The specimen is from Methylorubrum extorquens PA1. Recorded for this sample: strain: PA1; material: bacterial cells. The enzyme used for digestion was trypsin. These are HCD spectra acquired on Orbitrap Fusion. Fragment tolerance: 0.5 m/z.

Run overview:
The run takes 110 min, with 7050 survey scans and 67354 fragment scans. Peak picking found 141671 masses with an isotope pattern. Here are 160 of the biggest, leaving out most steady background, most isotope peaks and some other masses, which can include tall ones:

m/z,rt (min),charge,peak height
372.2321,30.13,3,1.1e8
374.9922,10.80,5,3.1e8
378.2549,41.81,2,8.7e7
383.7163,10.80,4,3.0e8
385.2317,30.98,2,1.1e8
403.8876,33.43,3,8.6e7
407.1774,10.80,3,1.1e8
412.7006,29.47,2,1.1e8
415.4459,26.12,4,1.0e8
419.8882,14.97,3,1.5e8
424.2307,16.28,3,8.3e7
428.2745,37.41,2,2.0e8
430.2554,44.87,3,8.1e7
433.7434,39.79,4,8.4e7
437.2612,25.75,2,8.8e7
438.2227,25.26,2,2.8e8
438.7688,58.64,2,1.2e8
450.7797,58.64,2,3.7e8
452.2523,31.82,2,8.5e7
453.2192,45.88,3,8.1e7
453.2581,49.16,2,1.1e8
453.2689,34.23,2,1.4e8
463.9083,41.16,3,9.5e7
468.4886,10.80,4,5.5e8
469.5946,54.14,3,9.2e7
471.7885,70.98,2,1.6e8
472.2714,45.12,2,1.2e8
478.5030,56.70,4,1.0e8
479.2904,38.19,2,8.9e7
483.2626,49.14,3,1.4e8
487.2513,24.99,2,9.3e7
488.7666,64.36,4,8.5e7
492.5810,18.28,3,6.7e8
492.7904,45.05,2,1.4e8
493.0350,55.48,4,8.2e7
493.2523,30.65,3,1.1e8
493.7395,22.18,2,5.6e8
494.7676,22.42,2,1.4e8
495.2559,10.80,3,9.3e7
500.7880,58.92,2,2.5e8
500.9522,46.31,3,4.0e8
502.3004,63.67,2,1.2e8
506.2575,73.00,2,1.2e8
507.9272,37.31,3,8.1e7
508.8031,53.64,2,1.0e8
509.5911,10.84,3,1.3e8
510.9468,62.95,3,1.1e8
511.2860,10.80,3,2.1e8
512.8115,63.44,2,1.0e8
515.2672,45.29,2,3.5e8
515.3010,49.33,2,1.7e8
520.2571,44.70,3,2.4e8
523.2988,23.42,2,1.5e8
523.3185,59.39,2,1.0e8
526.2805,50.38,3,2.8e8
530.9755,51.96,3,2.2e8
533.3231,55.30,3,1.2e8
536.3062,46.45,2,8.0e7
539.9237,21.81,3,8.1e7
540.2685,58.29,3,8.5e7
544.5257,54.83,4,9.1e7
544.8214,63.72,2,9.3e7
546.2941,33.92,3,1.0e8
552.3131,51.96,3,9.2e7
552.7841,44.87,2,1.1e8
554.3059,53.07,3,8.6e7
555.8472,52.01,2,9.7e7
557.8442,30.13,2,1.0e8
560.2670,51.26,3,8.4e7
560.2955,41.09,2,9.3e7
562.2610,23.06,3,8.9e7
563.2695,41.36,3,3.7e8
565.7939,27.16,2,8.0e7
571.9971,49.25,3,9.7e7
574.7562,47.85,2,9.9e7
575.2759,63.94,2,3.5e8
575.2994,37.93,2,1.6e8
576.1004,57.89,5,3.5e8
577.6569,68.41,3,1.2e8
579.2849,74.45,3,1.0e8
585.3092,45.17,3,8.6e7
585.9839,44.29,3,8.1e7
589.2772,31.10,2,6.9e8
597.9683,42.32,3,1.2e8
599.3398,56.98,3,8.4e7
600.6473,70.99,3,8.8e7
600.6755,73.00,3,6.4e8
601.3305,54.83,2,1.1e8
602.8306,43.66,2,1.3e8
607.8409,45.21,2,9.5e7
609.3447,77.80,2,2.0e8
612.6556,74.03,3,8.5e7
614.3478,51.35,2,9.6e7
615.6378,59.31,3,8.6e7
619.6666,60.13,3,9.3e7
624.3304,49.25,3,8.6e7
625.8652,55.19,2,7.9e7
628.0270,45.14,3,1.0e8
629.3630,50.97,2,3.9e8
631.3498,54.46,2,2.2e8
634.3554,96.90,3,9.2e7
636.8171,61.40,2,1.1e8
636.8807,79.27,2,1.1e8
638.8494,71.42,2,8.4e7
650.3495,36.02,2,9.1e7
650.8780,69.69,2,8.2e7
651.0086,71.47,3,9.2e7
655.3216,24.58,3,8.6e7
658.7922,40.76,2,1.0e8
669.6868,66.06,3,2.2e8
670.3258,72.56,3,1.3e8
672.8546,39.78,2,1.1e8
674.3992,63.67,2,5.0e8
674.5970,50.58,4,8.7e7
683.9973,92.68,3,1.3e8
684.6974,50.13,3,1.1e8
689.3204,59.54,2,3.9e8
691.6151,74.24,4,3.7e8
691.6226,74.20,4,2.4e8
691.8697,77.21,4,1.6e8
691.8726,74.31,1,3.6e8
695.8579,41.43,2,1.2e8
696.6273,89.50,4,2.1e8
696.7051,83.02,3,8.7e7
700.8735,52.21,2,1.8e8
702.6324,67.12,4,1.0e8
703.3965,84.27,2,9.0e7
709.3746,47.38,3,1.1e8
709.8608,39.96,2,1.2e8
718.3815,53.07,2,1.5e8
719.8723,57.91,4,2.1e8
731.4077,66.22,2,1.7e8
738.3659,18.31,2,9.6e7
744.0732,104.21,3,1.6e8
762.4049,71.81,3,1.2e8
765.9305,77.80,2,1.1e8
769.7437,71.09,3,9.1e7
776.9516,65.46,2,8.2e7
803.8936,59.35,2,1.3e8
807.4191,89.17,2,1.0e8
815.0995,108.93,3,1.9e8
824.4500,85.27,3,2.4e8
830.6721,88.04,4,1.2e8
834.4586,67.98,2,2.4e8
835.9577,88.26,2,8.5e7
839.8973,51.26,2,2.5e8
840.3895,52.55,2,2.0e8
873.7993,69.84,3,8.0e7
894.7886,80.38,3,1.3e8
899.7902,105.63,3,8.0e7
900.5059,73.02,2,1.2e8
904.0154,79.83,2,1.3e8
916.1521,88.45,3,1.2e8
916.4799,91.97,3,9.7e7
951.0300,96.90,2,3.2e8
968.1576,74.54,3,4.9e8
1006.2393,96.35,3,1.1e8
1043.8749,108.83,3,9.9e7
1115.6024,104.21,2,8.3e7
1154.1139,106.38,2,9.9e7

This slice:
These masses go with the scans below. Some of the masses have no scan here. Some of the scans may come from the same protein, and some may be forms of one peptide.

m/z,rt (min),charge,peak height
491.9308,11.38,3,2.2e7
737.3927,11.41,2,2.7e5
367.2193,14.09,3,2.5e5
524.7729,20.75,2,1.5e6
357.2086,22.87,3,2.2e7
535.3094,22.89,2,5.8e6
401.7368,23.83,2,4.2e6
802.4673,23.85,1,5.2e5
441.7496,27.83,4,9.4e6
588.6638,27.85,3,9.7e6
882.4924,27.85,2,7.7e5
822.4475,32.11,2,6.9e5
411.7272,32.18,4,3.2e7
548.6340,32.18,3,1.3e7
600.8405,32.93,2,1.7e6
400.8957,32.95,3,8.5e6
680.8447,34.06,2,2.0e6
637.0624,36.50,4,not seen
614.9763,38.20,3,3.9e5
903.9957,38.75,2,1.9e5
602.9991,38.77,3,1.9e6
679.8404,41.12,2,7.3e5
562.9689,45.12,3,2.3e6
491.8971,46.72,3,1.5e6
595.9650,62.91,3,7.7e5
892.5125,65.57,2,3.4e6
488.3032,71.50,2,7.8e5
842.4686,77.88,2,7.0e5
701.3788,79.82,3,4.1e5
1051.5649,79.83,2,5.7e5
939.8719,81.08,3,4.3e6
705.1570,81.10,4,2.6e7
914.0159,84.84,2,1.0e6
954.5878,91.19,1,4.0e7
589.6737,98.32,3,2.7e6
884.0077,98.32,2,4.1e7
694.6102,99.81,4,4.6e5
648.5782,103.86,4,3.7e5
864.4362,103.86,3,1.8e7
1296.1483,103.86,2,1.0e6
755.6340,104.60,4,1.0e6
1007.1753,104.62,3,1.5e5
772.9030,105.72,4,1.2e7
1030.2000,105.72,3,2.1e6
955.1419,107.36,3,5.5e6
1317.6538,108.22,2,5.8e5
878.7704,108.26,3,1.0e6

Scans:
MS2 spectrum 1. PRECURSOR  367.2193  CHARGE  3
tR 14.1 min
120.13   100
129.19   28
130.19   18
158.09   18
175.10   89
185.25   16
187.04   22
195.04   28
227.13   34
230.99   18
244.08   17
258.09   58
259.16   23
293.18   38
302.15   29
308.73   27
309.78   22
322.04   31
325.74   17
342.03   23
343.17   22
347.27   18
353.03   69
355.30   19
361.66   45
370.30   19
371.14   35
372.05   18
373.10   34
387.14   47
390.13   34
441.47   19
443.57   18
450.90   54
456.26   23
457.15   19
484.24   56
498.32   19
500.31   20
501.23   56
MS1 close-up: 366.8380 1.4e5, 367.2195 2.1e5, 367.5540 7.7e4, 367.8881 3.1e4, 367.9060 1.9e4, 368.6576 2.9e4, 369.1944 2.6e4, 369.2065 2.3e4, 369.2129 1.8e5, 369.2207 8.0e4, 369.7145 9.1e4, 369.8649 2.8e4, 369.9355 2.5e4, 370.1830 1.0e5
Leading candidate: (carb)-RGNIVVSRR (fairly confident, 85%) or something else (doubtful, 15%)
Source protein: 30S ribosomal protein S1 (rpsA, A0A1S1P200, Methylorubrum extorquens)
What each peak is: b2^2+ = 129.19 | y1-NH3 = 158.09 | y1 = 175.10 | y5^2+ = 308.73 | b6^2+ = 342.03 | b3 = 371.14 | y8^2+ = 450.90 | b4 = 484.24

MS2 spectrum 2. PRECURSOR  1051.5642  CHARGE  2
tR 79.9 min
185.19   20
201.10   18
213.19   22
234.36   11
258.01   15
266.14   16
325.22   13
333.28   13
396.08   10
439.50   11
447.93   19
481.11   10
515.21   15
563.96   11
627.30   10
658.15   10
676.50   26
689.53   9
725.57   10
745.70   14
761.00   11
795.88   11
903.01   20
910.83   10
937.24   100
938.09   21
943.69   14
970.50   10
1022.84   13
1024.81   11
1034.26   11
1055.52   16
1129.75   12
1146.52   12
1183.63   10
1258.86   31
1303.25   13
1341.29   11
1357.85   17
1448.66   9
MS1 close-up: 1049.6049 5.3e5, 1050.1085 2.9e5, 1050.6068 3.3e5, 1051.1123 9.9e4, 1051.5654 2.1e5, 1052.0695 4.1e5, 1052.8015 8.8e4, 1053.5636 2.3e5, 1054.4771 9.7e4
Leading candidate: IVSTSQEVEVQILEVDSVK (fairly confident, 90%)
Source protein: 30S ribosomal protein S1 (rpsA, A0A1S1P200, Methylorubrum extorquens)
What each peak is: a2 = 185.19 | b2 = 213.19 | y3 = 333.28 | y6 = 676.50 | b7 = 745.70 | b10-NH3 = 1055.52 | y10 = 1129.75 | b11-NH3 = 1183.63 | y11 = 1258.86 | y12 = 1357.85

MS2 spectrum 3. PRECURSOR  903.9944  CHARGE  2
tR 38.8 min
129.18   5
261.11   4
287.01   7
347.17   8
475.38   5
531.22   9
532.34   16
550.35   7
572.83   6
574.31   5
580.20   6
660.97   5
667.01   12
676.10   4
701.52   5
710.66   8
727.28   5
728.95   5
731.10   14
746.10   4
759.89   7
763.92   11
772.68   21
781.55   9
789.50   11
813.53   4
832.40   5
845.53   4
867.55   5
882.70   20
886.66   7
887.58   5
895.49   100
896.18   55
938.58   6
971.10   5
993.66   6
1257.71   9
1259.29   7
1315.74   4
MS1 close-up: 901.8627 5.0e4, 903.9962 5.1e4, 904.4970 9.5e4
Leading candidate: (carb)-RVNHPSEVVTIGQTVK (doubtful, 25%) or something else (leaning, 75%)
Source protein: 30S ribosomal protein S1 (rpsA, A0A1S1P200, Methylorubrum extorquens), if the peptide is right
What each peak is: y1-H2O = 129.18 | y3 = 347.17 | y4 = 475.38 | b9^2+ = 531.22 | y5 = 532.34 | b4 = 550.35 | b12^2+ = 667.01 | b13^2+ = 731.10 | b14^2+ = 781.55 | precursor-H2O^2+ = 895.49 | y12 = 1257.71 | b12-NH3 = 1315.74

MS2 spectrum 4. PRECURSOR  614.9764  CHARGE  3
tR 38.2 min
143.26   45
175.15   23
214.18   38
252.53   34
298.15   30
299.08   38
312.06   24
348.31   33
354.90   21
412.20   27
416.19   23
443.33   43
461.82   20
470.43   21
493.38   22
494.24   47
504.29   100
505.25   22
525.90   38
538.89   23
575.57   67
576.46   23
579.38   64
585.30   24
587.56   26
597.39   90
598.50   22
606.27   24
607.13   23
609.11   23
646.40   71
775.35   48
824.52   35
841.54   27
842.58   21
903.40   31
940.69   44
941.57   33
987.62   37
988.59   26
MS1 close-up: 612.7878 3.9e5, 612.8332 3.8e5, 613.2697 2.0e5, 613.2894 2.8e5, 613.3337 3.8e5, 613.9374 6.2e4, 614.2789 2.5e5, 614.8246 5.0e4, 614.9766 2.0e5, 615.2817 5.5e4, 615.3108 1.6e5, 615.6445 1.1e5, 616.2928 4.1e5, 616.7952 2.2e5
Leading candidate: QAERLDAGVQEAAPMTR (confident, 99%)
Source protein: Heme exporter protein C (ccmC, A0AAX3WB07, Methylorubrum extorquens)
What each peak is: y1 = 175.15 | b3-NH3 = 312.06 | b8-H2O^2+ = 412.20 | b9-H2O^2+ = 461.82 | y4 = 504.29 | y4 iso1 = 505.25 | y5 = 575.57 | y5 iso1 = 576.46 | precursor-H2O^3+ = 609.11 | y6 = 646.40 | y7 = 775.35 | b8 = 841.54 | y8 = 903.40 | b9 = 940.69 | b9 iso1 = 941.57

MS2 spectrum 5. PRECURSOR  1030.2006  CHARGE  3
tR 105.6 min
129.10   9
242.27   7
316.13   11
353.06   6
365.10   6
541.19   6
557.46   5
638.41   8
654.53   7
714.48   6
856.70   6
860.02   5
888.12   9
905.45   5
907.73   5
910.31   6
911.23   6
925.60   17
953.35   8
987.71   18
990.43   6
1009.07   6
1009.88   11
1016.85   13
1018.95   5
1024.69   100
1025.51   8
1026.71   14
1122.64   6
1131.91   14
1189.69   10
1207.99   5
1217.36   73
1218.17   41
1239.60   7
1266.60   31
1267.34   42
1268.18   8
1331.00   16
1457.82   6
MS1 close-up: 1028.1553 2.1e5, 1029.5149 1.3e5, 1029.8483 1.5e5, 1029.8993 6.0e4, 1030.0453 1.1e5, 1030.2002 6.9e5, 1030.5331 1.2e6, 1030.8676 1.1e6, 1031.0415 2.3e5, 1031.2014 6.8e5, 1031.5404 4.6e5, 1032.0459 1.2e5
Leading candidate: EGELKVGDEVEVYVDRIENALGEAVISR (fairly confident, 90%)
Source protein: 30S ribosomal protein S1 (rpsA, A0A1S1P200, Methylorubrum extorquens)
What each peak is: b3 = 316.13 | b5 = 557.46 | b6-H2O = 638.41 | y25^3+ = 925.60 | y18^2+ = 1016.85 | y22^2+ = 1217.36 | y23^2+ or b12-H2O = 1266.60 | y24^2+ = 1331.00 | b27^2+ = 1457.82

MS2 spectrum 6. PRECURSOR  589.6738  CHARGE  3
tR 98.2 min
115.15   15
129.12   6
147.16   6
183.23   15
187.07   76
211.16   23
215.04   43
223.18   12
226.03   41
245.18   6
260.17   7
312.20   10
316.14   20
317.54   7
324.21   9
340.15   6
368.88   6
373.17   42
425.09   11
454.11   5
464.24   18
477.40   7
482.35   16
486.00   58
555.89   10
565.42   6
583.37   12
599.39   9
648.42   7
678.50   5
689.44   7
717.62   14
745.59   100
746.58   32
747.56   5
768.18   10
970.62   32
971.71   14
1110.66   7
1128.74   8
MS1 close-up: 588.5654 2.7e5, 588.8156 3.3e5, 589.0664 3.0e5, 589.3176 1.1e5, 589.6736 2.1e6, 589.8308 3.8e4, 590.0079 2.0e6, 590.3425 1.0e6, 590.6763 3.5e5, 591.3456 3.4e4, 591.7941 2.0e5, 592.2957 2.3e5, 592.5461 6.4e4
Leading candidate: DVTPLLGTPQPFQILK (confident, 99%)
Source protein: 30S ribosomal protein S1 (rpsA, A0A1S1P200, Methylorubrum extorquens)
What each peak is: y1-H2O = 129.12 | y1 = 147.16 | a2 = 187.07 | b2 = 215.04 | y2 = 260.17 | b3 = 316.14 | y3 = 373.17 | y8^2+ = 486.00 | y10-H2O^2+ = 555.89 | y5 = 648.42 | y13-H2O^2+ = 717.62 | y6 = 745.59 | y6 iso1 = 746.58 | y14-H2O^2+ = 768.18 | y8 = 970.62 | y8 iso1 = 971.71 | y10-H2O = 1110.66 | y10 = 1128.74

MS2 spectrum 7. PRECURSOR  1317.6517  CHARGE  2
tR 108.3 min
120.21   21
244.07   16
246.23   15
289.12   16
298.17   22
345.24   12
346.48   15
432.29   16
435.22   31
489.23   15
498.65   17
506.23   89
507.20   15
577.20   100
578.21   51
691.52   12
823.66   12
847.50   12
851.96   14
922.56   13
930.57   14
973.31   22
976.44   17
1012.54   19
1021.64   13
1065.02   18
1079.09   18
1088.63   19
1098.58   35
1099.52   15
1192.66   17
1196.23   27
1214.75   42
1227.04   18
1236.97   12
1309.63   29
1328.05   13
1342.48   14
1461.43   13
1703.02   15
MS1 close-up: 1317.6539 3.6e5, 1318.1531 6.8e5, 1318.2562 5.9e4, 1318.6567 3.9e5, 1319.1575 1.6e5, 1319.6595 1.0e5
Leading candidate: (carb)-EDFAALLEESFLQHEITEGSVVK (fairly confident, 90%)
Source protein: 30S ribosomal protein S1 (rpsA, A0A1S1P200, Methylorubrum extorquens)
What each peak is: F immonium = 120.21 | y2 = 246.23 | y3 = 345.24 | y4 = 432.29 | b3 = 435.22 | y5 = 489.23 | b4 = 506.23 | b4 iso1 = 507.20 | b5 = 577.20 | b5 iso1 = 578.21 | y15^2+ = 851.96 | y17^2+ = 973.31 | y10 = 1098.58 | y10 iso1 = 1099.52 | precursor-NH3^2+ = 1309.63 | y15 = 1703.02

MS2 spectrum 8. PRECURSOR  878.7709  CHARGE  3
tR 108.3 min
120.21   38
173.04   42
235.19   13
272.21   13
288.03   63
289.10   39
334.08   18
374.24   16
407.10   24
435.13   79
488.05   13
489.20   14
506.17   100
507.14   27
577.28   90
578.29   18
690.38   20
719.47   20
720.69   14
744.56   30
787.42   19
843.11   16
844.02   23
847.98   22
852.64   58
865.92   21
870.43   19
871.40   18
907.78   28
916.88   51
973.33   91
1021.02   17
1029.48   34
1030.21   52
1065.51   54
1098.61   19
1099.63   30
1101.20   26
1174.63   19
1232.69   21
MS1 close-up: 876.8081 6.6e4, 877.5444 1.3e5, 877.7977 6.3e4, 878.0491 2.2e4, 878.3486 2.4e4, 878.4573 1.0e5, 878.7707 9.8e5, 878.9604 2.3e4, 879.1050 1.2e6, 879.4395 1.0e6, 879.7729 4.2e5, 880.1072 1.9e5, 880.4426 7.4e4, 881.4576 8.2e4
Same neutral mass as scan 7, at another charge and at about the same time. The peaks in common include scan 7's b3, b4, b5, y5, y10 and y17^2+.
Leading candidate: (carb)-EDFAALLEESFLQHEITEGSVVK (fairly confident, 90%)
Source protein: 30S ribosomal protein S1 (rpsA, A0A1S1P200, Methylorubrum extorquens)
What each peak is: F immonium = 120.21 | b1 = 173.04 | b2 = 288.03 | a3 = 407.10 | b3 = 435.13 | y5 = 489.20 | b4 = 506.17 | b4 iso1 = 507.14 | b5 = 577.28 | b5 iso1 = 578.29 | b6 = 690.38 | y7 = 719.47 | y14^2+ = 787.42 | y15-H2O^2+ = 843.11 | y16^2+ = 916.88 | y17^2+ = 973.33 | y18-NH3^2+ or y18-H2O^2+ = 1021.02 | y18^2+ = 1029.48 | y19^2+ = 1065.51 | y10 = 1098.61

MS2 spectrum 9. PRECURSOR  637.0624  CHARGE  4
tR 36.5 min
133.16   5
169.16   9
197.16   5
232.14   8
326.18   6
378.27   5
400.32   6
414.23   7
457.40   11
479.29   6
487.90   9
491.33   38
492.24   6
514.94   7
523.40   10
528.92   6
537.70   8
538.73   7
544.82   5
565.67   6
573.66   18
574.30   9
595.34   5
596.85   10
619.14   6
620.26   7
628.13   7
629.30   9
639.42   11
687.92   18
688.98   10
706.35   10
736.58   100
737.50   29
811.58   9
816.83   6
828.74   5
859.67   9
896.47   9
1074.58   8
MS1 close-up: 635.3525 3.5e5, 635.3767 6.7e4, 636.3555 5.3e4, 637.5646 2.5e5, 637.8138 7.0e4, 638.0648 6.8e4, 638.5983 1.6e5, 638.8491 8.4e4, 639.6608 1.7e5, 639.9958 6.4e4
Leading candidate: IYREPPASC(cam)PVETAPSC(cam)RLEGR (confident, 99%)
Source protein: Uncharacterized protein (KEC54_06745, A0AAX3WL47, Methylorubrum extorquens)
What each peak is: y2 = 232.14 | b7^2+ = 414.23 | y8^2+ = 487.90 | y13^3+ = 491.33 | y9^2+ = 523.40 | b9^2+ = 537.70 | y14^3+ = 544.82 | y15^3+ or y10^2+ = 573.66 | y11-H2O^2+ = 629.30 | y12^2+ = 687.92 | y13^2+ = 736.58 | y21^3+ = 811.58 | b8-H2O = 896.47 | b9 = 1074.58

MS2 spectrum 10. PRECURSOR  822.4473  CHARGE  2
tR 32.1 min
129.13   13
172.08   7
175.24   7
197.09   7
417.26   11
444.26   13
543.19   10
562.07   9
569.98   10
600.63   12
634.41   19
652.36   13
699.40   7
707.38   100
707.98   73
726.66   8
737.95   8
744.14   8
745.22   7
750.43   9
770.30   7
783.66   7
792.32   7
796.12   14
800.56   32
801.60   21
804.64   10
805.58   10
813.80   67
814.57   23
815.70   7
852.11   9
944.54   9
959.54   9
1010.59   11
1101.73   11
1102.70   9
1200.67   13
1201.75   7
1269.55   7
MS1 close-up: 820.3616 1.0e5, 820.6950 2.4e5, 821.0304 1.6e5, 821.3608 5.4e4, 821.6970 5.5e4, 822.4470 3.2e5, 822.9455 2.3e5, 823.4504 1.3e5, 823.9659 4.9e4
Leading candidate: TEGRVPLKEFTGPGR (fairly confident, 90%)
Source protein: 30S ribosomal protein S1 (rpsA, A0A1S1P200, Methylorubrum extorquens)
What each peak is: y1 = 175.24 | b4 = 444.26 | b5 = 543.19 | y6 = 634.41 | y13^2+ or b13^2+ = 707.38 | precursor-H2O^2+ = 813.80 | b9 = 1010.59 | y10 = 1101.73 | y10 iso1 = 1102.70 | y11 = 1200.67 | y11 iso1 = 1201.75

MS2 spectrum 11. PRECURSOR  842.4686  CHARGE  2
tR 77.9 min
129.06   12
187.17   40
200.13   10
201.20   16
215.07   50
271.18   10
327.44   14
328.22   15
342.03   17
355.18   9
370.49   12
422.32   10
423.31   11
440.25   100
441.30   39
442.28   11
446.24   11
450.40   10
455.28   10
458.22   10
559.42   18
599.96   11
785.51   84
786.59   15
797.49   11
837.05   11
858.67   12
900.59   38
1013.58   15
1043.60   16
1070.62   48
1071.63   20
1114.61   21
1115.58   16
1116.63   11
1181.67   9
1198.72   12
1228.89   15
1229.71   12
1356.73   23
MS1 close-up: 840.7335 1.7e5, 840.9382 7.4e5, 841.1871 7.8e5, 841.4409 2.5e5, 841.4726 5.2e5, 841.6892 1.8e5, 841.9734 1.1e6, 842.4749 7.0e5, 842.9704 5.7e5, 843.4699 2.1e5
Leading candidate: TILSAQGIDPELASLR (confident, 99%)
Source protein: chorismate mutase (BK022_20690, A0A1S1P272, Methylorubrum extorquens)
What each peak is: a2 = 187.17 | b2 = 215.07 | y2-NH3 = 271.18 | b3 = 328.22 | y4 = 446.24 | y5 = 559.42 | y11^2+ = 599.96 | y7 = 785.51 | y7 iso1 = 786.59 | y8 = 900.59 | y9 = 1013.58 | y10 = 1070.62 | y10 iso1 = 1071.63 | y11-NH3 = 1181.67 | y11 = 1198.72 | y13 = 1356.73

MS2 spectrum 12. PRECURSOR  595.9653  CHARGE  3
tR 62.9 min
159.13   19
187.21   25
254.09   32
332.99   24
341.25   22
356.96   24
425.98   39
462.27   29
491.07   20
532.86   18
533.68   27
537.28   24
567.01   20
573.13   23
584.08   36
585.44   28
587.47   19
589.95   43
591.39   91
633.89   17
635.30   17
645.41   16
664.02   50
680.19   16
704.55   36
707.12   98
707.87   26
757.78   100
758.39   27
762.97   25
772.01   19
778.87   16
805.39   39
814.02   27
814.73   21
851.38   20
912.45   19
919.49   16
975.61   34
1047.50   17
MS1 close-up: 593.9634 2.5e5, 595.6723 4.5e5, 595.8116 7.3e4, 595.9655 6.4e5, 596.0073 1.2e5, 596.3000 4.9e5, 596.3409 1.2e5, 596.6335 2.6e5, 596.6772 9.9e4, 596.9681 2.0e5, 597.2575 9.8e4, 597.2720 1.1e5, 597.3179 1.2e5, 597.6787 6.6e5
Leading candidate: QDMADHLGLTIETVSR (fairly confident, 90%)
Source protein: Helix-turn-helix domain-containing protein (KEC54_07795, A0A2N9AVI6, Methylorubrum extorquens)
What each peak is: b8-H2O^2+ = 425.98 | y4 = 462.27 | b10-H2O^2+ = 532.86 | y5 = 591.39 | b6-H2O = 680.19 | y6 = 704.55 | b14^2+ or y14-H2O^2+ = 762.97 | y14^2+ = 772.01 | y7 = 805.39 | y9 = 975.61

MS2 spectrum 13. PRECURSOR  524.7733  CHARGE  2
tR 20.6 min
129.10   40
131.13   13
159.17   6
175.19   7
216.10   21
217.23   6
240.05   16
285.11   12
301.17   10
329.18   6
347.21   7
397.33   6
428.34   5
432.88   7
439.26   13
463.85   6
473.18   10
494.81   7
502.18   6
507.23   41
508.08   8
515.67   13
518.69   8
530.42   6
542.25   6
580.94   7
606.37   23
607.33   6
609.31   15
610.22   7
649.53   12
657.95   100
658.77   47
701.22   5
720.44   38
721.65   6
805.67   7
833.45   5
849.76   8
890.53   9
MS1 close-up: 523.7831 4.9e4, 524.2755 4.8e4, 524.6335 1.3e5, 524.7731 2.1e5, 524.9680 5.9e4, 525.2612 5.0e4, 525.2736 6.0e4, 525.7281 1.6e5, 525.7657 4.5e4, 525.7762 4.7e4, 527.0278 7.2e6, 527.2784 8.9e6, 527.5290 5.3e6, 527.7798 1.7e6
Leading candidate: SAGLNVSSSAR (confident, 99%)
Source protein: 30S ribosomal protein S1 (rpsA, A0A1S1P200, Methylorubrum extorquens)
What each peak is: a2 = 131.13 | b2 = 159.17 | y1 = 175.19 | b3 = 216.10 | a4 = 301.17 | b4 = 329.18 | y5 = 507.23 | y5 iso1 = 508.08 | precursor-H2O^2+ = 515.67 | b6 = 542.25 | y6 = 606.37 | y6 iso1 = 607.33 | y7 = 720.44 | y8 = 833.45 | y9 = 890.53

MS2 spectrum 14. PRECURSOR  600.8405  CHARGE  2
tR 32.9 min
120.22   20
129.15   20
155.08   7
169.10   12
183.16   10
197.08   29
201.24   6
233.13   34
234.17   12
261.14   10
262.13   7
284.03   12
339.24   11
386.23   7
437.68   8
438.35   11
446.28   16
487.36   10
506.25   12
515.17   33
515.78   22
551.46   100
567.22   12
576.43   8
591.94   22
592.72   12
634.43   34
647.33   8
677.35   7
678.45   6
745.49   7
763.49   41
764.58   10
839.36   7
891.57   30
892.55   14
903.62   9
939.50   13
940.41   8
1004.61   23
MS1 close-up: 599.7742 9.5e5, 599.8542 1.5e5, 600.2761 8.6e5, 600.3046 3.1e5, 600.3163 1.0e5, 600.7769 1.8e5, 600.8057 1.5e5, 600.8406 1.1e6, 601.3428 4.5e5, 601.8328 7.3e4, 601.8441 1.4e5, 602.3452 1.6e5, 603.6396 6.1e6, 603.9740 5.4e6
Leading candidate: VPLKEFTGPGR (confident, 99%)
Source protein: 30S ribosomal protein S1 (rpsA, A0A1S1P200, Methylorubrum extorquens)
What each peak is: F immonium = 120.22 | a2 = 169.10 | b2 = 197.08 | y4 = 386.23 | b4 = 438.35 | y8^2+ = 446.28 | y5 = 487.36 | y10^2+ = 551.46 | precursor-H2O^2+ = 591.94 | y6 = 634.43 | y7-H2O = 745.49 | y7 = 763.49 | y7 iso1 = 764.58 | y8 = 891.57 | y8 iso1 = 892.55 | y9 = 1004.61

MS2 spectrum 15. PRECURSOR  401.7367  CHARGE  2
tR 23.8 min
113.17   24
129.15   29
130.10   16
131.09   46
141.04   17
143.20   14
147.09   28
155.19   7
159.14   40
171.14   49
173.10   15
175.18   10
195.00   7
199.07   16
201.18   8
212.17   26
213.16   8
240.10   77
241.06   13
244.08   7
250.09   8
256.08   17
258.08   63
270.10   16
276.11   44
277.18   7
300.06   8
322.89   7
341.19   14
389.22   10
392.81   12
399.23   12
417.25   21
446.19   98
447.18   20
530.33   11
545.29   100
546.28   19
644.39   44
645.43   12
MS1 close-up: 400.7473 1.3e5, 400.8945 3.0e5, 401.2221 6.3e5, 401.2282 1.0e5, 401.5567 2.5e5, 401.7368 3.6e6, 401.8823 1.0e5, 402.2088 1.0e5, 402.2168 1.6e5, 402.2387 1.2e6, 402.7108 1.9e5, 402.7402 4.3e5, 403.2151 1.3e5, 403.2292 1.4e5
Leading candidate: GTVVGIEK (confident, 99%)
Source protein: 30S ribosomal protein S1 (rpsA, A0A1S1P200, Methylorubrum extorquens)
What each peak is: y1-H2O = 129.15 | a2 = 131.09 | b2-H2O = 141.04 | y1 = 147.09 | b2 = 159.14 | b3-H2O = 240.10 | b3 = 258.08 | y2 = 276.11 | y6^2+ = 322.89 | y3 = 389.22 | precursor-H2O^2+ = 392.81 | y4 = 446.19 | y4 iso1 = 447.18 | y5 = 545.29 | y5 iso1 = 546.28 | y6 = 644.39 | y6 iso1 = 645.43

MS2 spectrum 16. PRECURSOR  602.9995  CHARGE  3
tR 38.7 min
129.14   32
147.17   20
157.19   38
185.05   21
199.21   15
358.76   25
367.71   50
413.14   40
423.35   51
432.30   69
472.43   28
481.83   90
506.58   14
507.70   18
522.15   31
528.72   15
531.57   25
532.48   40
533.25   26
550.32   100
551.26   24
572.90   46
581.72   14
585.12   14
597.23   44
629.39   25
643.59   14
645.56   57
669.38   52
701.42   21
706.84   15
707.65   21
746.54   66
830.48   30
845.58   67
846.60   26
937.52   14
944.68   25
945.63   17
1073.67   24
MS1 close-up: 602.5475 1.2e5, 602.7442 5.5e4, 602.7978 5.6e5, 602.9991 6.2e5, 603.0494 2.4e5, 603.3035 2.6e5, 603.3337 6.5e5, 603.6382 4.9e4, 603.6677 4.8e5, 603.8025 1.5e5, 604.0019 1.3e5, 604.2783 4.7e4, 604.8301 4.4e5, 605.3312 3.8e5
Leading candidate: (carb)-RVNHPSEVVTIGQTVK (leaning, 65%) or something else (doubtful, 35%)
Source protein: 30S ribosomal protein S1 (rpsA, A0A1S1P200, Methylorubrum extorquens), if the peptide is right
What each peak is: y1-H2O = 129.14 | y1 = 147.17 | b6^2+ = 367.71 | b3 = 413.14 | y8^2+ = 423.35 | b7^2+ = 432.30 | b8^2+ = 481.83 | b9^2+ = 531.57 | y5 = 532.48 | b4 = 550.32 | b4 iso1 = 551.26 | b10^2+ = 581.72 | precursor-H2O^3+ = 597.23 | y6 = 645.56 | y7 = 746.54 | y8 = 845.58 | y8 iso1 = 846.60 | y9 = 944.68 | y9 iso1 = 945.63 | y10 = 1073.67

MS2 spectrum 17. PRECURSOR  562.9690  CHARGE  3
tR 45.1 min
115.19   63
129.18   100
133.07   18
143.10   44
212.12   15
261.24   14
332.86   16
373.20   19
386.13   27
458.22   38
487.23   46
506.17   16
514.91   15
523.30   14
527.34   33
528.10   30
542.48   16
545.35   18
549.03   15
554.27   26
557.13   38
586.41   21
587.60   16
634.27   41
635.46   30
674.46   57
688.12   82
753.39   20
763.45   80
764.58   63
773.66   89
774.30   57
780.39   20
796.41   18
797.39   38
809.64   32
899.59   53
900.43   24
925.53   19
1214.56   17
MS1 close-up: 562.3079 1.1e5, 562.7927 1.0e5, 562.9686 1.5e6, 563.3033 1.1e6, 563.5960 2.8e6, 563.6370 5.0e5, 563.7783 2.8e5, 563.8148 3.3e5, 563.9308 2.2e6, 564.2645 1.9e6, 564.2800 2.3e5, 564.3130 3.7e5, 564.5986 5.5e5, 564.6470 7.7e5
Leading candidate: (carb)-TEGRVPLKEFTGPGR (doubtful, 35%) or something else (leaning, 65%)
Source protein: 30S ribosomal protein S1 (rpsA, A0A1S1P200, Methylorubrum extorquens), if the peptide is right
What each peak is: y7-H2O^2+ = 373.20 | y4 = 386.13 | y5 or b4 = 487.23 | y14^3+ = 514.91 | b9^2+ = 527.34 | y10-H2O^2+ = 542.48 | precursor-H2O^3+ = 557.13 | b5 = 586.41 | y6 = 634.27 | y7 = 763.45 | b7 = 796.41

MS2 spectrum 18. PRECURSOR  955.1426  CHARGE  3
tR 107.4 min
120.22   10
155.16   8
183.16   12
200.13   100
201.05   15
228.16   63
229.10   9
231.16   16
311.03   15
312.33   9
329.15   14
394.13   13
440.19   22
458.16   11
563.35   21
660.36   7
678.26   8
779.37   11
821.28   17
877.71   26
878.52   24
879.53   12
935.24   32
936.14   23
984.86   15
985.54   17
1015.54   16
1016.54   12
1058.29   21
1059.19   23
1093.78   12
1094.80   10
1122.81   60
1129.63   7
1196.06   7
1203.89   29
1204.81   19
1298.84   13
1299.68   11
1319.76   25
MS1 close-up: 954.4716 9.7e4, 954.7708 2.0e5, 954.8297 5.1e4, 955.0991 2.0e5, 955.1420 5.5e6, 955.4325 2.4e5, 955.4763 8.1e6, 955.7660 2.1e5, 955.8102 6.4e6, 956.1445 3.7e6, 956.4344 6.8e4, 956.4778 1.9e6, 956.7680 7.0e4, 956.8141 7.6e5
Leading candidate: NITEYGAFVDLGGIDGLLHVTDMAWR (confident, 99%)
Source protein: 30S ribosomal protein S1 (rpsA, A0A1S1P200, Methylorubrum extorquens)
What each peak is: F immonium = 120.22 | a2 = 200.13 | b2 = 228.16 | b3 = 329.15 | b4-H2O or y7^2+ = 440.19 | b4 = 458.16 | y4 = 563.35 | y6 = 779.37 | y15^2+ = 821.28 | y16^2+ = 877.71 | y7 = 878.52 | y7 iso1 = 879.53 | y17^2+ = 935.24 | y18^2+ or b19-H2O^2+ = 984.86 | y8 = 1015.54 | y8 iso1 = 1016.54 | y19^2+ = 1058.29 | y20^2+ or b21^2+ = 1093.78 | y22^2+ = 1203.89 | y11 = 1298.84 | y11 iso1 = 1299.68 | b13-H2O = 1319.76

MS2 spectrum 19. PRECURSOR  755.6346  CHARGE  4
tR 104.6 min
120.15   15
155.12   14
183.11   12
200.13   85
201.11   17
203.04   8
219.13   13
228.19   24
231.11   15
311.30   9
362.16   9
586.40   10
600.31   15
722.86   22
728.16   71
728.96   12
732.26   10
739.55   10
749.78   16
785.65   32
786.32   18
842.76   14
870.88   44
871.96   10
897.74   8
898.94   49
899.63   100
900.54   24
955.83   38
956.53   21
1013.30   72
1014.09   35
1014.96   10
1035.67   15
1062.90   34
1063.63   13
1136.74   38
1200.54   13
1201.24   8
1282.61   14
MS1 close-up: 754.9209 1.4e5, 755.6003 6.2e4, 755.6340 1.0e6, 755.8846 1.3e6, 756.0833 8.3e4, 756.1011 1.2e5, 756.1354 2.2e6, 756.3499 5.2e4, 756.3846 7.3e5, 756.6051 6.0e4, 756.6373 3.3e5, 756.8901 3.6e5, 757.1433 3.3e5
Relative to scan 18, the neutral mass is about 156.10 Da heavier. Shared peaks include that scan's b2. Moved by the same mass, divided by the ion's charge: that scan's y15^2+ to 898.94 (y16^2+ here), y16^2+ to 955.83 (y17^2+ here), y17^2+ to 1013.30 (y18^2+ here).
Leading candidate: NITEYGAFVDLGGIDGLLHVTDMAWRR (fairly confident, 90%)
Source protein: 30S ribosomal protein S1 (rpsA, A0A1S1P200, Methylorubrum extorquens)
What each peak is: F immonium = 120.15 | a2 = 200.13 | b2 = 228.19 | b3-H2O or b5^2+ = 311.30 | y9^2+ = 586.40 | y12^2+ = 728.16 | b7-NH3 = 732.26 | y13^2+ = 785.65 | y15^2+ = 870.88 | y16^2+ = 898.94 | y17^2+ = 955.83 | y18^2+ = 1013.30 | y19^2+ = 1062.90 | y22^2+ = 1200.54

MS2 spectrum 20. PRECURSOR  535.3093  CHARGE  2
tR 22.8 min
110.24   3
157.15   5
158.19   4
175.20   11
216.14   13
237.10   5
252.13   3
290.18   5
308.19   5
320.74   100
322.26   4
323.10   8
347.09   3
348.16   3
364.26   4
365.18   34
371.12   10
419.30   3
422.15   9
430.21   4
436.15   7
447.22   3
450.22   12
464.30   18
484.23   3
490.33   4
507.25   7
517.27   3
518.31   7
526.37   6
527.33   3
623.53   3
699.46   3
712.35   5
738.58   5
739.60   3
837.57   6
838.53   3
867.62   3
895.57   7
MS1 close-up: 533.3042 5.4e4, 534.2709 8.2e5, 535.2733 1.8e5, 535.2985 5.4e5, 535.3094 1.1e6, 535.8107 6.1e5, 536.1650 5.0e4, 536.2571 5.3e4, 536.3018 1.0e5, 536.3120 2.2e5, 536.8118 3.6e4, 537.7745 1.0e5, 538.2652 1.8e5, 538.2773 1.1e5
Leading candidate: SQVDIRPVR (confident, 98%)
Source protein: 30S ribosomal protein S1 (rpsA, A0A1S1P200, Methylorubrum extorquens)
What each peak is: y1-H2O = 157.15 | y1 = 175.20 | b2 = 216.14 | y5^2+ = 320.74 | y3 = 371.12 | b4 = 430.21 | y5-NH3 = 623.53 | b6 = 699.46 | y6-NH3 = 738.58 | y6-NH3 iso1 = 739.60 | y7-NH3 = 837.57 | y7-NH3 iso1 = 838.53 | a8 = 867.62 | b8 = 895.57

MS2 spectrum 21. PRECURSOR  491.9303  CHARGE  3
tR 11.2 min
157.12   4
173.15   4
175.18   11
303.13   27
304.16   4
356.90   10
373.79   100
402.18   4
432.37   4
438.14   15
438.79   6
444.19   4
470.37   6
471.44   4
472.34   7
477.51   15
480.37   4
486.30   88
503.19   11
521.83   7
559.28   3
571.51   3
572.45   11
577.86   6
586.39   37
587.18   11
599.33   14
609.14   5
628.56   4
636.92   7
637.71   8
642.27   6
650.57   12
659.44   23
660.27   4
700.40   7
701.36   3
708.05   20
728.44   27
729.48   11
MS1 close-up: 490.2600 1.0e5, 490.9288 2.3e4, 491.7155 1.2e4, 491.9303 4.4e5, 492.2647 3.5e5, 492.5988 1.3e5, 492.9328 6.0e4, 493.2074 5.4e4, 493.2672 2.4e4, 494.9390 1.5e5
Leading candidate: RTVLEESRAEQR (confident, 99%)
Source protein: 30S ribosomal protein S1 (rpsA, A0A1S1P200, Methylorubrum extorquens)
What each peak is: y1-H2O = 157.12 | y1 = 175.18 | y2 = 303.13 | y6^2+ = 373.79 | y3 = 432.37 | y7^2+ = 438.14 | b4 = 470.37 | b8-H2O^2+ = 477.51 | y4 = 503.19 | b9^2+ = 521.83 | y9^2+ = 559.28 | b10^2+ = 586.39 | b5 = 599.33 | b11^2+ or y11-H2O^2+ = 650.57 | y5 or y11^2+ = 659.44 | b6 = 728.44 | b6 iso1 = 729.48

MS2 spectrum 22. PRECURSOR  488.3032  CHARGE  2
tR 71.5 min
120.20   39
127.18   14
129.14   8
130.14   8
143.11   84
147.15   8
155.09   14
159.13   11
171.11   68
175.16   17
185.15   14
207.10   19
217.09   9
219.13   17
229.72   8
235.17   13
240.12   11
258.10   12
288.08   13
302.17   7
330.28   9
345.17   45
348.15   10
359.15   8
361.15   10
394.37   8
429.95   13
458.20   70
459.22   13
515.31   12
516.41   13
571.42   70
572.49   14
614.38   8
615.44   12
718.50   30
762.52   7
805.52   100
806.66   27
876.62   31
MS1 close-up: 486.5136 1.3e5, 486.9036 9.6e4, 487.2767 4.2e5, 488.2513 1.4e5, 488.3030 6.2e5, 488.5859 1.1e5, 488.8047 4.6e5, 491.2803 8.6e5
Leading candidate: VASFLLGLR (confident, 99%)
Source protein: Helix-turn-helix domain-containing protein (KEC54_07795, A0A2N9AVI6, Methylorubrum extorquens)
What each peak is: F immonium = 120.20 | a2 = 143.11 | b2 = 171.11 | y1 = 175.16 | y4^2+ = 229.72 | b3-H2O = 240.12 | b3 = 258.10 | y2 = 288.08 | y3 = 345.17 | y7-H2O^2+ = 394.37 | y8-H2O^2+ = 429.95 | y4 = 458.20 | y4 iso1 = 459.22 | y5 = 571.42 | y5 iso1 = 572.49 | b6-NH3 = 614.38 | y6 = 718.50 | y7 = 805.52 | y7 iso1 = 806.66 | y8 = 876.62

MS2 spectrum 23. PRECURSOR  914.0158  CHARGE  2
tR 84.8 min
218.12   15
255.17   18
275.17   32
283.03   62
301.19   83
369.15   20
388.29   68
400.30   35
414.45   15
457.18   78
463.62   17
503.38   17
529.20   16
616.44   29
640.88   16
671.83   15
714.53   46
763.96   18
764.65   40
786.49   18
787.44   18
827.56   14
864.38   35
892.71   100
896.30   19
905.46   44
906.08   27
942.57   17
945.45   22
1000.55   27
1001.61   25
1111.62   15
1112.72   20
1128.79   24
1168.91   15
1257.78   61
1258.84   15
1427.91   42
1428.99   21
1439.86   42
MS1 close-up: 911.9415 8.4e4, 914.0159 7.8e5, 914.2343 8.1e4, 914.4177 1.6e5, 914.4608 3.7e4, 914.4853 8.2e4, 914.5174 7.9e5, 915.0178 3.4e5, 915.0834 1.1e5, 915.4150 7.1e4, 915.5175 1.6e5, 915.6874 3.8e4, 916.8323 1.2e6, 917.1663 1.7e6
Leading candidate: (carb)-GTVVGIEKDVAVIDIGAK (fairly confident, 85%) or something else (doubtful, 15%)
Source protein: 30S ribosomal protein S1 (rpsA, A0A1S1P200, Methylorubrum extorquens)
What each peak is: y2 = 218.12 | y3 = 275.17 | b3 = 301.19 | y4 = 388.29 | b4 = 400.30 | b5 = 457.18 | y5 = 503.38 | y6 = 616.44 | y14^2+ = 714.53 | y15^2+ = 763.96 | y8 = 786.49 | b8 = 827.56 | y17^2+ = 864.38 | precursor-H2O^2+ = 905.46 | b9 = 942.57 | y10 = 1000.55 | y11-NH3 = 1111.62 | b11 = 1112.72 | y11 = 1128.79 | y12 = 1257.78 | y12 iso1 = 1258.84 | y14 = 1427.91 | y14 iso1 = 1428.99 | b14 = 1439.86

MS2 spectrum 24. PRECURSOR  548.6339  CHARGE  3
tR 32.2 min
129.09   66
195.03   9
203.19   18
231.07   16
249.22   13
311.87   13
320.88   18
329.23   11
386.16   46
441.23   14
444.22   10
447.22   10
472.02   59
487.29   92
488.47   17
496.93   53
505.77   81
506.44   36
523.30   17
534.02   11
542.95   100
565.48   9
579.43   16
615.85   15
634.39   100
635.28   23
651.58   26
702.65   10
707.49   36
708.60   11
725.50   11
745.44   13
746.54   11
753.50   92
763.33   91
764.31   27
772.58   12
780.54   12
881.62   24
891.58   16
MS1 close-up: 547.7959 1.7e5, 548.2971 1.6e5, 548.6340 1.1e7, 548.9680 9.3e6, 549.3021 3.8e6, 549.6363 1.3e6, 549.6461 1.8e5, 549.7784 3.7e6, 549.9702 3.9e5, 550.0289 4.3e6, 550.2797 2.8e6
Relative to scan 14, the neutral mass is about 443.21 Da heavier. Recurring here: scan 14's y4, y5, y6, y7 and y8. Moved by the same mass: scan 14's b4 to 881.62 (b8 here).
Leading candidate: TEGRVPLKEFTGPGR (confident, 99%)
Source protein: 30S ribosomal protein S1 (rpsA, A0A1S1P200, Methylorubrum extorquens)
What each peak is: a2 = 203.19 | b2 = 231.07 | b6^2+ = 320.88 | y3 = 329.23 | y4 = 386.16 | b8^2+ = 441.23 | b4 = 444.22 | y13^3+ or b13^3+ = 472.02 | y5 = 487.29 | y5 iso1 = 488.47 | b9-H2O^2+ = 496.93 | b9^2+ = 505.77 | precursor-H2O^3+ = 542.95 | b10^2+ = 579.43 | y6 = 634.39 | y6 iso1 = 635.28 | b7 = 753.50 | y7 = 763.33 | y7 iso1 = 764.31 | b8 = 881.62 | y8 = 891.58

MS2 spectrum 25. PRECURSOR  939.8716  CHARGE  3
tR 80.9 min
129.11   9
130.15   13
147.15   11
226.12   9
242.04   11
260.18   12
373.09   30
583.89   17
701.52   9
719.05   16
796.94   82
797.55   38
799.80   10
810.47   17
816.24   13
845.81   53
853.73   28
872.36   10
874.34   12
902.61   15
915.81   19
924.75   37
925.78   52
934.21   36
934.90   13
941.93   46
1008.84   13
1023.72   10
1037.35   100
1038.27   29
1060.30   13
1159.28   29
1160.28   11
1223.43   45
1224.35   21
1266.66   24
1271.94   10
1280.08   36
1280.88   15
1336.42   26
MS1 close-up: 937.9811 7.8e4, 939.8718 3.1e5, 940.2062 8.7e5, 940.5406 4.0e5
Leading candidate: SQVDIRPVRDVTPLLGTPQPFQILK (fairly confident, 90%)
Source protein: 30S ribosomal protein S1 (rpsA, A0A1S1P200, Methylorubrum extorquens)
What each peak is: y1-H2O = 129.11 | y1-NH3 = 130.15 | y1 = 147.15 | y2 = 260.18 | y3 or y6^2+ = 373.09 | b10^2+ = 583.89 | y21^3+ = 796.94 | b15^2+ = 845.81 | b23^3+ = 853.73 | b16^2+ = 874.34 | b17-H2O^2+ = 915.81 | b17^2+ = 924.75 | precursor-H2O^3+ = 934.21 | b19^2+ = 1037.35 | y19^2+ = 1060.30 | b21^2+ = 1159.28 | b22^2+ = 1223.43 | b23^2+ = 1280.08 | b24^2+ = 1336.42

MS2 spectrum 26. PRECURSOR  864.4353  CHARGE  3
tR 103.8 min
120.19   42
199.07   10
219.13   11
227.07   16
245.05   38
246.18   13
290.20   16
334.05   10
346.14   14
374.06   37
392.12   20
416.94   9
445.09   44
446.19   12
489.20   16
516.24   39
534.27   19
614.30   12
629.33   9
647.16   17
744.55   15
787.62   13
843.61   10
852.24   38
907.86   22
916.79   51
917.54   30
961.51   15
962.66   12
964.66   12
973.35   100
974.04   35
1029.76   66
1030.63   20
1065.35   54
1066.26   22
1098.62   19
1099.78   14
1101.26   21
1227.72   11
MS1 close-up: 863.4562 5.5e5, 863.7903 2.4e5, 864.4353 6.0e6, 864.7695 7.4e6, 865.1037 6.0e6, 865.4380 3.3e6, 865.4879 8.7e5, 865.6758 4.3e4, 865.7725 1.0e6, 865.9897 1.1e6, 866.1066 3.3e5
Compared with scan 7, this peptide measures about 43.00 Da lighter. Recurring here: that scan's y5, y10, y15^2+ and y17^2+. Shifted by that mass: scan 7's b3 to 392.12, b5 to 534.27.
Leading candidate: EDFAALLEESFLQHEITEGSVVK (confident, 99%)
Source protein: 30S ribosomal protein S1 (rpsA, A0A1S1P200, Methylorubrum extorquens)
What each peak is: F immonium = 120.19 | b2-H2O = 227.07 | b2 = 245.05 | b3-H2O = 374.06 | b3 = 392.12 | y8^2+ = 416.94 | b4-H2O or b8^2+ = 445.09 | y5 = 489.20 | b5-H2O = 516.24 | b5 = 534.27 | y11^2+ = 614.30 | b6-H2O = 629.33 | b6 = 647.16 | y14^2+ = 787.62 | y15^2+ = 852.24 | y16^2+ = 916.79 | y9 = 961.51 | y17^2+ = 973.35 | y18^2+ = 1029.76 | y19^2+ = 1065.35 | y10 = 1098.62 | y10 iso1 = 1099.78

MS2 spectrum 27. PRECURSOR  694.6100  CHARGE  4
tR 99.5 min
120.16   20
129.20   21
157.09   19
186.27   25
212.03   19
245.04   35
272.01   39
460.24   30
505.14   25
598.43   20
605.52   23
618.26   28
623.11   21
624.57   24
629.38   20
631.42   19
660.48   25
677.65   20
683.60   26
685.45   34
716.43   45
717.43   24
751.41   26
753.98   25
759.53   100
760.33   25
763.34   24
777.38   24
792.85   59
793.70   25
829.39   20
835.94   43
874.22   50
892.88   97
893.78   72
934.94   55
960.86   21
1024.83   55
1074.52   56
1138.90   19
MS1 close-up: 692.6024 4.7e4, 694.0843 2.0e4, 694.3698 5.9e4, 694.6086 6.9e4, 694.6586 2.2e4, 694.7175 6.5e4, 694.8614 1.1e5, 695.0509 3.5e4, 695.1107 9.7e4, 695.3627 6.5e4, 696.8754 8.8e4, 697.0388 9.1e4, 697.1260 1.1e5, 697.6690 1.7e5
Leading candidate: VGDEVEVYVDRIENALGEAVISRDK (confident, 99%)
Source protein: 30S ribosomal protein S1 (rpsA, A0A1S1P200, Methylorubrum extorquens)
What each peak is: a2 or y1-H2O = 129.20 | b2 = 157.09 | y2-NH3 = 245.04 | b3 = 272.01 | y4 = 505.14 | y5 = 618.26 | b6 or y17^3+ = 629.38 | b11^2+ = 631.42 | y18^3+ = 683.60 | y19^3+ = 716.43 | y20^3+ = 759.53 | y15^2+ = 835.94 | y18^2+ = 1024.83 | y19^2+ = 1074.52 | y20^2+ = 1138.90

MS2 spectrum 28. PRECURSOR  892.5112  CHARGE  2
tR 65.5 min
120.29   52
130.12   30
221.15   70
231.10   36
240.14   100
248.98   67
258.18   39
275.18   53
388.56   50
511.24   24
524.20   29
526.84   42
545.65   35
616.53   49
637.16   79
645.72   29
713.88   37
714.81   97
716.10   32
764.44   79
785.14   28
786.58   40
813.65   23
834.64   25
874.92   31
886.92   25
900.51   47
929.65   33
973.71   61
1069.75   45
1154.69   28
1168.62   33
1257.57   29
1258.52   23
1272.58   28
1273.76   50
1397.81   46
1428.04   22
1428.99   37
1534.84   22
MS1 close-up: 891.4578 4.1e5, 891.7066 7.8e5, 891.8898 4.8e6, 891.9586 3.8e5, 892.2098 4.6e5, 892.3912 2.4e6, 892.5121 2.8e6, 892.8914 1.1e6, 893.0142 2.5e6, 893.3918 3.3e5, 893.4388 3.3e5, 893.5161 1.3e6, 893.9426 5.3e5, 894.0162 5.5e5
Compared with scan 23, this peptide measures about 43.01 Da lighter. The peaks in common include scan 23's y3, y4, y6, y8, y12, y14, y14^2+ and y15^2+. Shifted by that mass: that scan's b3 to 258.18, b11 to 1069.75.
Leading candidate: GTVVGIEKDVAVIDIGAK (confident, 99%)
Source protein: 30S ribosomal protein S1 (rpsA, A0A1S1P200, Methylorubrum extorquens)
What each peak is: y1-NH3 = 130.12 | b3-H2O = 240.14 | b3 = 258.18 | y3 = 275.18 | y4 = 388.56 | y6 = 616.53 | y14^2+ = 714.81 | y15^2+ = 764.44 | y8 = 786.58 | y16^2+ = 813.65 | b11 = 1069.75 | b12 = 1168.62 | y12 = 1257.57 | y12 iso1 = 1258.52 | y14 = 1428.04

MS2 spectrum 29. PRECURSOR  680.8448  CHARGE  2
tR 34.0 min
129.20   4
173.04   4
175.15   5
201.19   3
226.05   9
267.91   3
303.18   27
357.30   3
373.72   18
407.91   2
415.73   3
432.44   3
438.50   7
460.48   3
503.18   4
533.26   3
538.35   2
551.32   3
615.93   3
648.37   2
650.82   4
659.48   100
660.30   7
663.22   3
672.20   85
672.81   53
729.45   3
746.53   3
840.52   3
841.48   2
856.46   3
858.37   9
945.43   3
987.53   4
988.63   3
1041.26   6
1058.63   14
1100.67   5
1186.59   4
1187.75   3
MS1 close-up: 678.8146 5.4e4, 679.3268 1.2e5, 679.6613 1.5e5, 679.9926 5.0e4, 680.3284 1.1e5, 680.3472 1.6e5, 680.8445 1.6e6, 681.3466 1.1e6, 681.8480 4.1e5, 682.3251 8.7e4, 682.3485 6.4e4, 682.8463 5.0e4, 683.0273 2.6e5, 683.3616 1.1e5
Relative to scan 21, the neutral mass is about 113.09 Da lighter. The peaks in common include scan 21's y1, y2, y3, y4, y6^2+ and y7^2+. Shifted by that mass: scan 21's b4 to 357.30 (b3 here).
Leading candidate: (carb)-TVLEESRAEQR (fairly confident, 90%)
Source protein: 30S ribosomal protein S1 (rpsA, A0A1S1P200, Methylorubrum extorquens)
What each peak is: y1 = 175.15 | b2-H2O = 226.05 | y2 = 303.18 | b3 = 357.30 | y6^2+ = 373.72 | y3 = 432.44 | y7^2+ = 438.50 | y4 = 503.18 | y5 = 659.48 | y5 iso1 = 660.30 | precursor-H2O^2+ = 672.20 | precursor-NH3^2+ = 672.81 | y6-NH3 = 729.45 | y6 = 746.53 | b7-H2O = 840.52 | b7 = 858.37 | y8-NH3 = 987.53 | y8-NH3 iso1 = 988.63 | b9 = 1058.63 | y9-NH3 = 1100.67 | b10 = 1186.59 | b10 iso1 = 1187.75

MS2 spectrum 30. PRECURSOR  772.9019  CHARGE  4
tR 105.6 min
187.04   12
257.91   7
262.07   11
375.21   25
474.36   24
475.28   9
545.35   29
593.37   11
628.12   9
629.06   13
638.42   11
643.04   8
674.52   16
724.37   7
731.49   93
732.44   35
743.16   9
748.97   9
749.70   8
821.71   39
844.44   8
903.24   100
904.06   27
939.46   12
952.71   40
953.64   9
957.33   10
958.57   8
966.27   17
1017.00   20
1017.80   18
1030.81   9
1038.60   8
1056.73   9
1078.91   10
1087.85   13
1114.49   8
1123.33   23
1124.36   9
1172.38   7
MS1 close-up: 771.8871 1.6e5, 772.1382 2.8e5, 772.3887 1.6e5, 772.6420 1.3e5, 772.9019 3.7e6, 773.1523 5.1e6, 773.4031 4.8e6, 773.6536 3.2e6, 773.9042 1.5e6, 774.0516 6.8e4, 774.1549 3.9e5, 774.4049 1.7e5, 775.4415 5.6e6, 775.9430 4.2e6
Leading candidate: EGELKVGDEVEVYVDRIENALGEAVISR (confident, 99%)
Source protein: 30S ribosomal protein S1 (rpsA, A0A1S1P200, Methylorubrum extorquens)
What each peak is: b2 = 187.04 | y2 = 262.07 | y3 = 375.21 | y4 = 474.36 | y4 iso1 = 475.28 | y5 = 545.35 | b11^2+ = 593.37 | b12^2+ = 643.04 | y6 = 674.52 | b13^2+ = 724.37 | y7 = 731.49 | y7 iso1 = 732.44 | y15^2+ = 821.71 | y8 = 844.44 | y16^2+ = 903.24 | b9-H2O = 939.46 | y17^2+ = 952.71 | b9 or b17-H2O^2+ = 957.33 | b17^2+ = 966.27 | y18^2+ = 1017.00 | b18^2+ = 1030.81 | b10-H2O = 1038.60 | b10 = 1056.73 | b19^2+ = 1087.85 | b20^2+ = 1123.33

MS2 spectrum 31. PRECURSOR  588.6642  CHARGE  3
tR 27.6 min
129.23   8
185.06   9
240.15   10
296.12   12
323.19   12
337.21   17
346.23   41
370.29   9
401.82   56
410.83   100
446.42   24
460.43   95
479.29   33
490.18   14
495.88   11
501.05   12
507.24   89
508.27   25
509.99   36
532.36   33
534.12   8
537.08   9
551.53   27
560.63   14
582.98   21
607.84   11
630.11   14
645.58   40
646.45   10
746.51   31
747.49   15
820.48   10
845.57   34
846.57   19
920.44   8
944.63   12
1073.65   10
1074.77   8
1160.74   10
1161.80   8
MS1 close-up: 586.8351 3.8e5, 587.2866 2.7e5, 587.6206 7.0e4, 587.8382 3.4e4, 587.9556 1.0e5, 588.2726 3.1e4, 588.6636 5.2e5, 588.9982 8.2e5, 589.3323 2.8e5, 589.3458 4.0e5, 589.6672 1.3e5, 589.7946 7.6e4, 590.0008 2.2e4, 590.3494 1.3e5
Leading candidate: RVNHPSEVVTIGQTVK (confident, 99%)
Source protein: 30S ribosomal protein S1 (rpsA, A0A1S1P200, Methylorubrum extorquens)
What each peak is: y6^2+ = 323.19 | b6^2+ = 346.23 | b3 = 370.29 | b7^2+ = 410.83 | b8^2+ = 460.43 | a4 = 479.29 | b9-H2O^2+ or b14-H2O^3+ = 501.05 | b4 or b14^3+ = 507.24 | b9^2+ = 509.99 | y5 = 532.36 | b10-H2O^2+ = 551.53 | b10^2+ = 560.63 | precursor-H2O^3+ = 582.98 | b11-H2O^2+ = 607.84 | b12^2+ or y6 = 645.58 | y7 = 746.51 | y7 iso1 = 747.49 | b7 = 820.48 | y8 = 845.57 | y8 iso1 = 846.57 | y9 = 944.63 | y10 = 1073.65 | y10 iso1 = 1074.77 | y11 = 1160.74 | y11 iso1 = 1161.80

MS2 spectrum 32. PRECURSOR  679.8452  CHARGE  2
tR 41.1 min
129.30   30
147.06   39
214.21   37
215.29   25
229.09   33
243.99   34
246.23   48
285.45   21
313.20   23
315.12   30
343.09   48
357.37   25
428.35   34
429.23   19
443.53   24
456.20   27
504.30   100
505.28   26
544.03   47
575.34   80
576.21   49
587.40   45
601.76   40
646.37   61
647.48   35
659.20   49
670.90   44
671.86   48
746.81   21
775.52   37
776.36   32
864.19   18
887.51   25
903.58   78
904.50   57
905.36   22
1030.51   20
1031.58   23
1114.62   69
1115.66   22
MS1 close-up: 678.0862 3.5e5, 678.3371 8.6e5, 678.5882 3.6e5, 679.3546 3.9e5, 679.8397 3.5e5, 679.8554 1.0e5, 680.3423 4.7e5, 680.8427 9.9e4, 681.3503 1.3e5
Compared with scan 4, the neutral mass is about 484.23 Da lighter. Shared peaks include that scan's y4, y5, y6, y7 and y8. Shifted by that mass: that scan's b8 to 357.37 (b4 here), b9 to 456.20 (b5 here).
Leading candidate: LDAGVQEAAPMTR (fairly confident, 90%)
Source protein: Heme exporter protein C (ccmC, A0AAX3WB07, Methylorubrum extorquens)
What each peak is: b2 = 229.09 | b4 = 357.37 | y8-H2O^2+ = 443.53 | b5 = 456.20 | y4 = 504.30 | y4 iso1 = 505.28 | y5 = 575.34 | y6 = 646.37 | precursor-H2O^2+ = 670.90 | y7 = 775.52 | y8 = 903.58 | y8 iso1 = 904.50

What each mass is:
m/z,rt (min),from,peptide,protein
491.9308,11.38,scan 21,RTVLEESRAEQR,rpsA
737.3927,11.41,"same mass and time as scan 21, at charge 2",RTVLEESRAEQR,rpsA
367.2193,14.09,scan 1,(carb)-RGNIVVSRR,rpsA
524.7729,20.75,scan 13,SAGLNVSSSAR,rpsA
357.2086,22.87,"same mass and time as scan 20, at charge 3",SQVDIRPVR,rpsA
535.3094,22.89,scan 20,SQVDIRPVR,rpsA
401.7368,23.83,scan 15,GTVVGIEK,rpsA
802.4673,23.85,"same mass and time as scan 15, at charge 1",GTVVGIEK,rpsA
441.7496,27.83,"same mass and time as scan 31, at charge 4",RVNHPSEVVTIGQTVK,rpsA
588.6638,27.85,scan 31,RVNHPSEVVTIGQTVK,rpsA
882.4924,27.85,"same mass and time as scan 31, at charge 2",RVNHPSEVVTIGQTVK,rpsA
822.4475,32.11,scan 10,TEGRVPLKEFTGPGR,rpsA
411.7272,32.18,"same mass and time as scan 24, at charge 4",TEGRVPLKEFTGPGR,rpsA
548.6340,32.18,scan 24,TEGRVPLKEFTGPGR,rpsA
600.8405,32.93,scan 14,VPLKEFTGPGR,rpsA
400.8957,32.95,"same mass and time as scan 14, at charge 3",VPLKEFTGPGR,rpsA
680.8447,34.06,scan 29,(carb)-TVLEESRAEQR,rpsA
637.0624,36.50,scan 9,IYREPPASC(cam)PVETAPSC(cam)RLEGR,Uncharacterized protein (A0AAX3WL47)
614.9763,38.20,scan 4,QAERLDAGVQEAAPMTR,ccmC
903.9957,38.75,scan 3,(carb)-RVNHPSEVVTIGQTVK (only a guess),"rpsA, if the peptide is right"
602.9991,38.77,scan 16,(carb)-RVNHPSEVVTIGQTVK (uncertain),"rpsA, if the peptide is right"
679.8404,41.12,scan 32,LDAGVQEAAPMTR,ccmC
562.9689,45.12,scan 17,(carb)-TEGRVPLKEFTGPGR (only a guess),"rpsA, if the peptide is right"
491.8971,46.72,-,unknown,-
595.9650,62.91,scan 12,QDMADHLGLTIETVSR,Helix-turn-helix domain-containing protein (A0A2N9AVI6)
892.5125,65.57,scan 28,GTVVGIEKDVAVIDIGAK,rpsA
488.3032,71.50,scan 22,VASFLLGLR,Helix-turn-helix domain-containing protein (A0A2N9AVI6)
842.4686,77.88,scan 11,TILSAQGIDPELASLR,chorismate mutase (A0A1S1P272)
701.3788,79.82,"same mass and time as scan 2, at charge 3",IVSTSQEVEVQILEVDSVK,rpsA
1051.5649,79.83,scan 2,IVSTSQEVEVQILEVDSVK,rpsA
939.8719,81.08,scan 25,SQVDIRPVRDVTPLLGTPQPFQILK,rpsA
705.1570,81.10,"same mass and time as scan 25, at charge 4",SQVDIRPVRDVTPLLGTPQPFQILK,rpsA
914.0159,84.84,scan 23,(carb)-GTVVGIEKDVAVIDIGAK,rpsA
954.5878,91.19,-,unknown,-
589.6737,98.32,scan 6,DVTPLLGTPQPFQILK,rpsA
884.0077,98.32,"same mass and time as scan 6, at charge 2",DVTPLLGTPQPFQILK,rpsA
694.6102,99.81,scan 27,VGDEVEVYVDRIENALGEAVISRDK,rpsA
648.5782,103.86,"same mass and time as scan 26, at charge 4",EDFAALLEESFLQHEITEGSVVK,rpsA
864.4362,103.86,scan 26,EDFAALLEESFLQHEITEGSVVK,rpsA
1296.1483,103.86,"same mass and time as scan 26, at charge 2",EDFAALLEESFLQHEITEGSVVK,rpsA
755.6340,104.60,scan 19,NITEYGAFVDLGGIDGLLHVTDMAWRR,rpsA
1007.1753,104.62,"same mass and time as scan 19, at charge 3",NITEYGAFVDLGGIDGLLHVTDMAWRR,rpsA
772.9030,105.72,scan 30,EGELKVGDEVEVYVDRIENALGEAVISR,rpsA
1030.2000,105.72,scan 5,EGELKVGDEVEVYVDRIENALGEAVISR,rpsA
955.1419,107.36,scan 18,NITEYGAFVDLGGIDGLLHVTDMAWR,rpsA
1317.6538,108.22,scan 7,(carb)-EDFAALLEESFLQHEITEGSVVK,rpsA
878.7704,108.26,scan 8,(carb)-EDFAALLEESFLQHEITEGSVVK,rpsA

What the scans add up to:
- Scans 1, 2, 5, 6, 7, 8, 10, 13, 14, 15, 18, 19, 20, 21, 23, 24, 25, 26, 27, 28, 29, 30 and 31: 18 peptides of 30S ribosomal protein S1 (rpsA, A0A1S1P200, Methylorubrum extorquens). These scans cover residues 2-98, 144-168, 173-192, 211-252 and 331-349 of its 570 residues. Scans 3, 16 and 17 may belong here too.
- Scans 4 and 32: 2 peptides of Heme exporter protein C (ccmC, A0AAX3WB07, Methylorubrum extorquens). These scans cover residues 241-257 of its 268 residues.
- Scans 12 and 22: 2 peptides of Helix-turn-helix domain-containing protein (KEC54_07795, A0A2N9AVI6, Methylorubrum extorquens). These scans cover residues 175-183 and 203-218 of its 250 residues.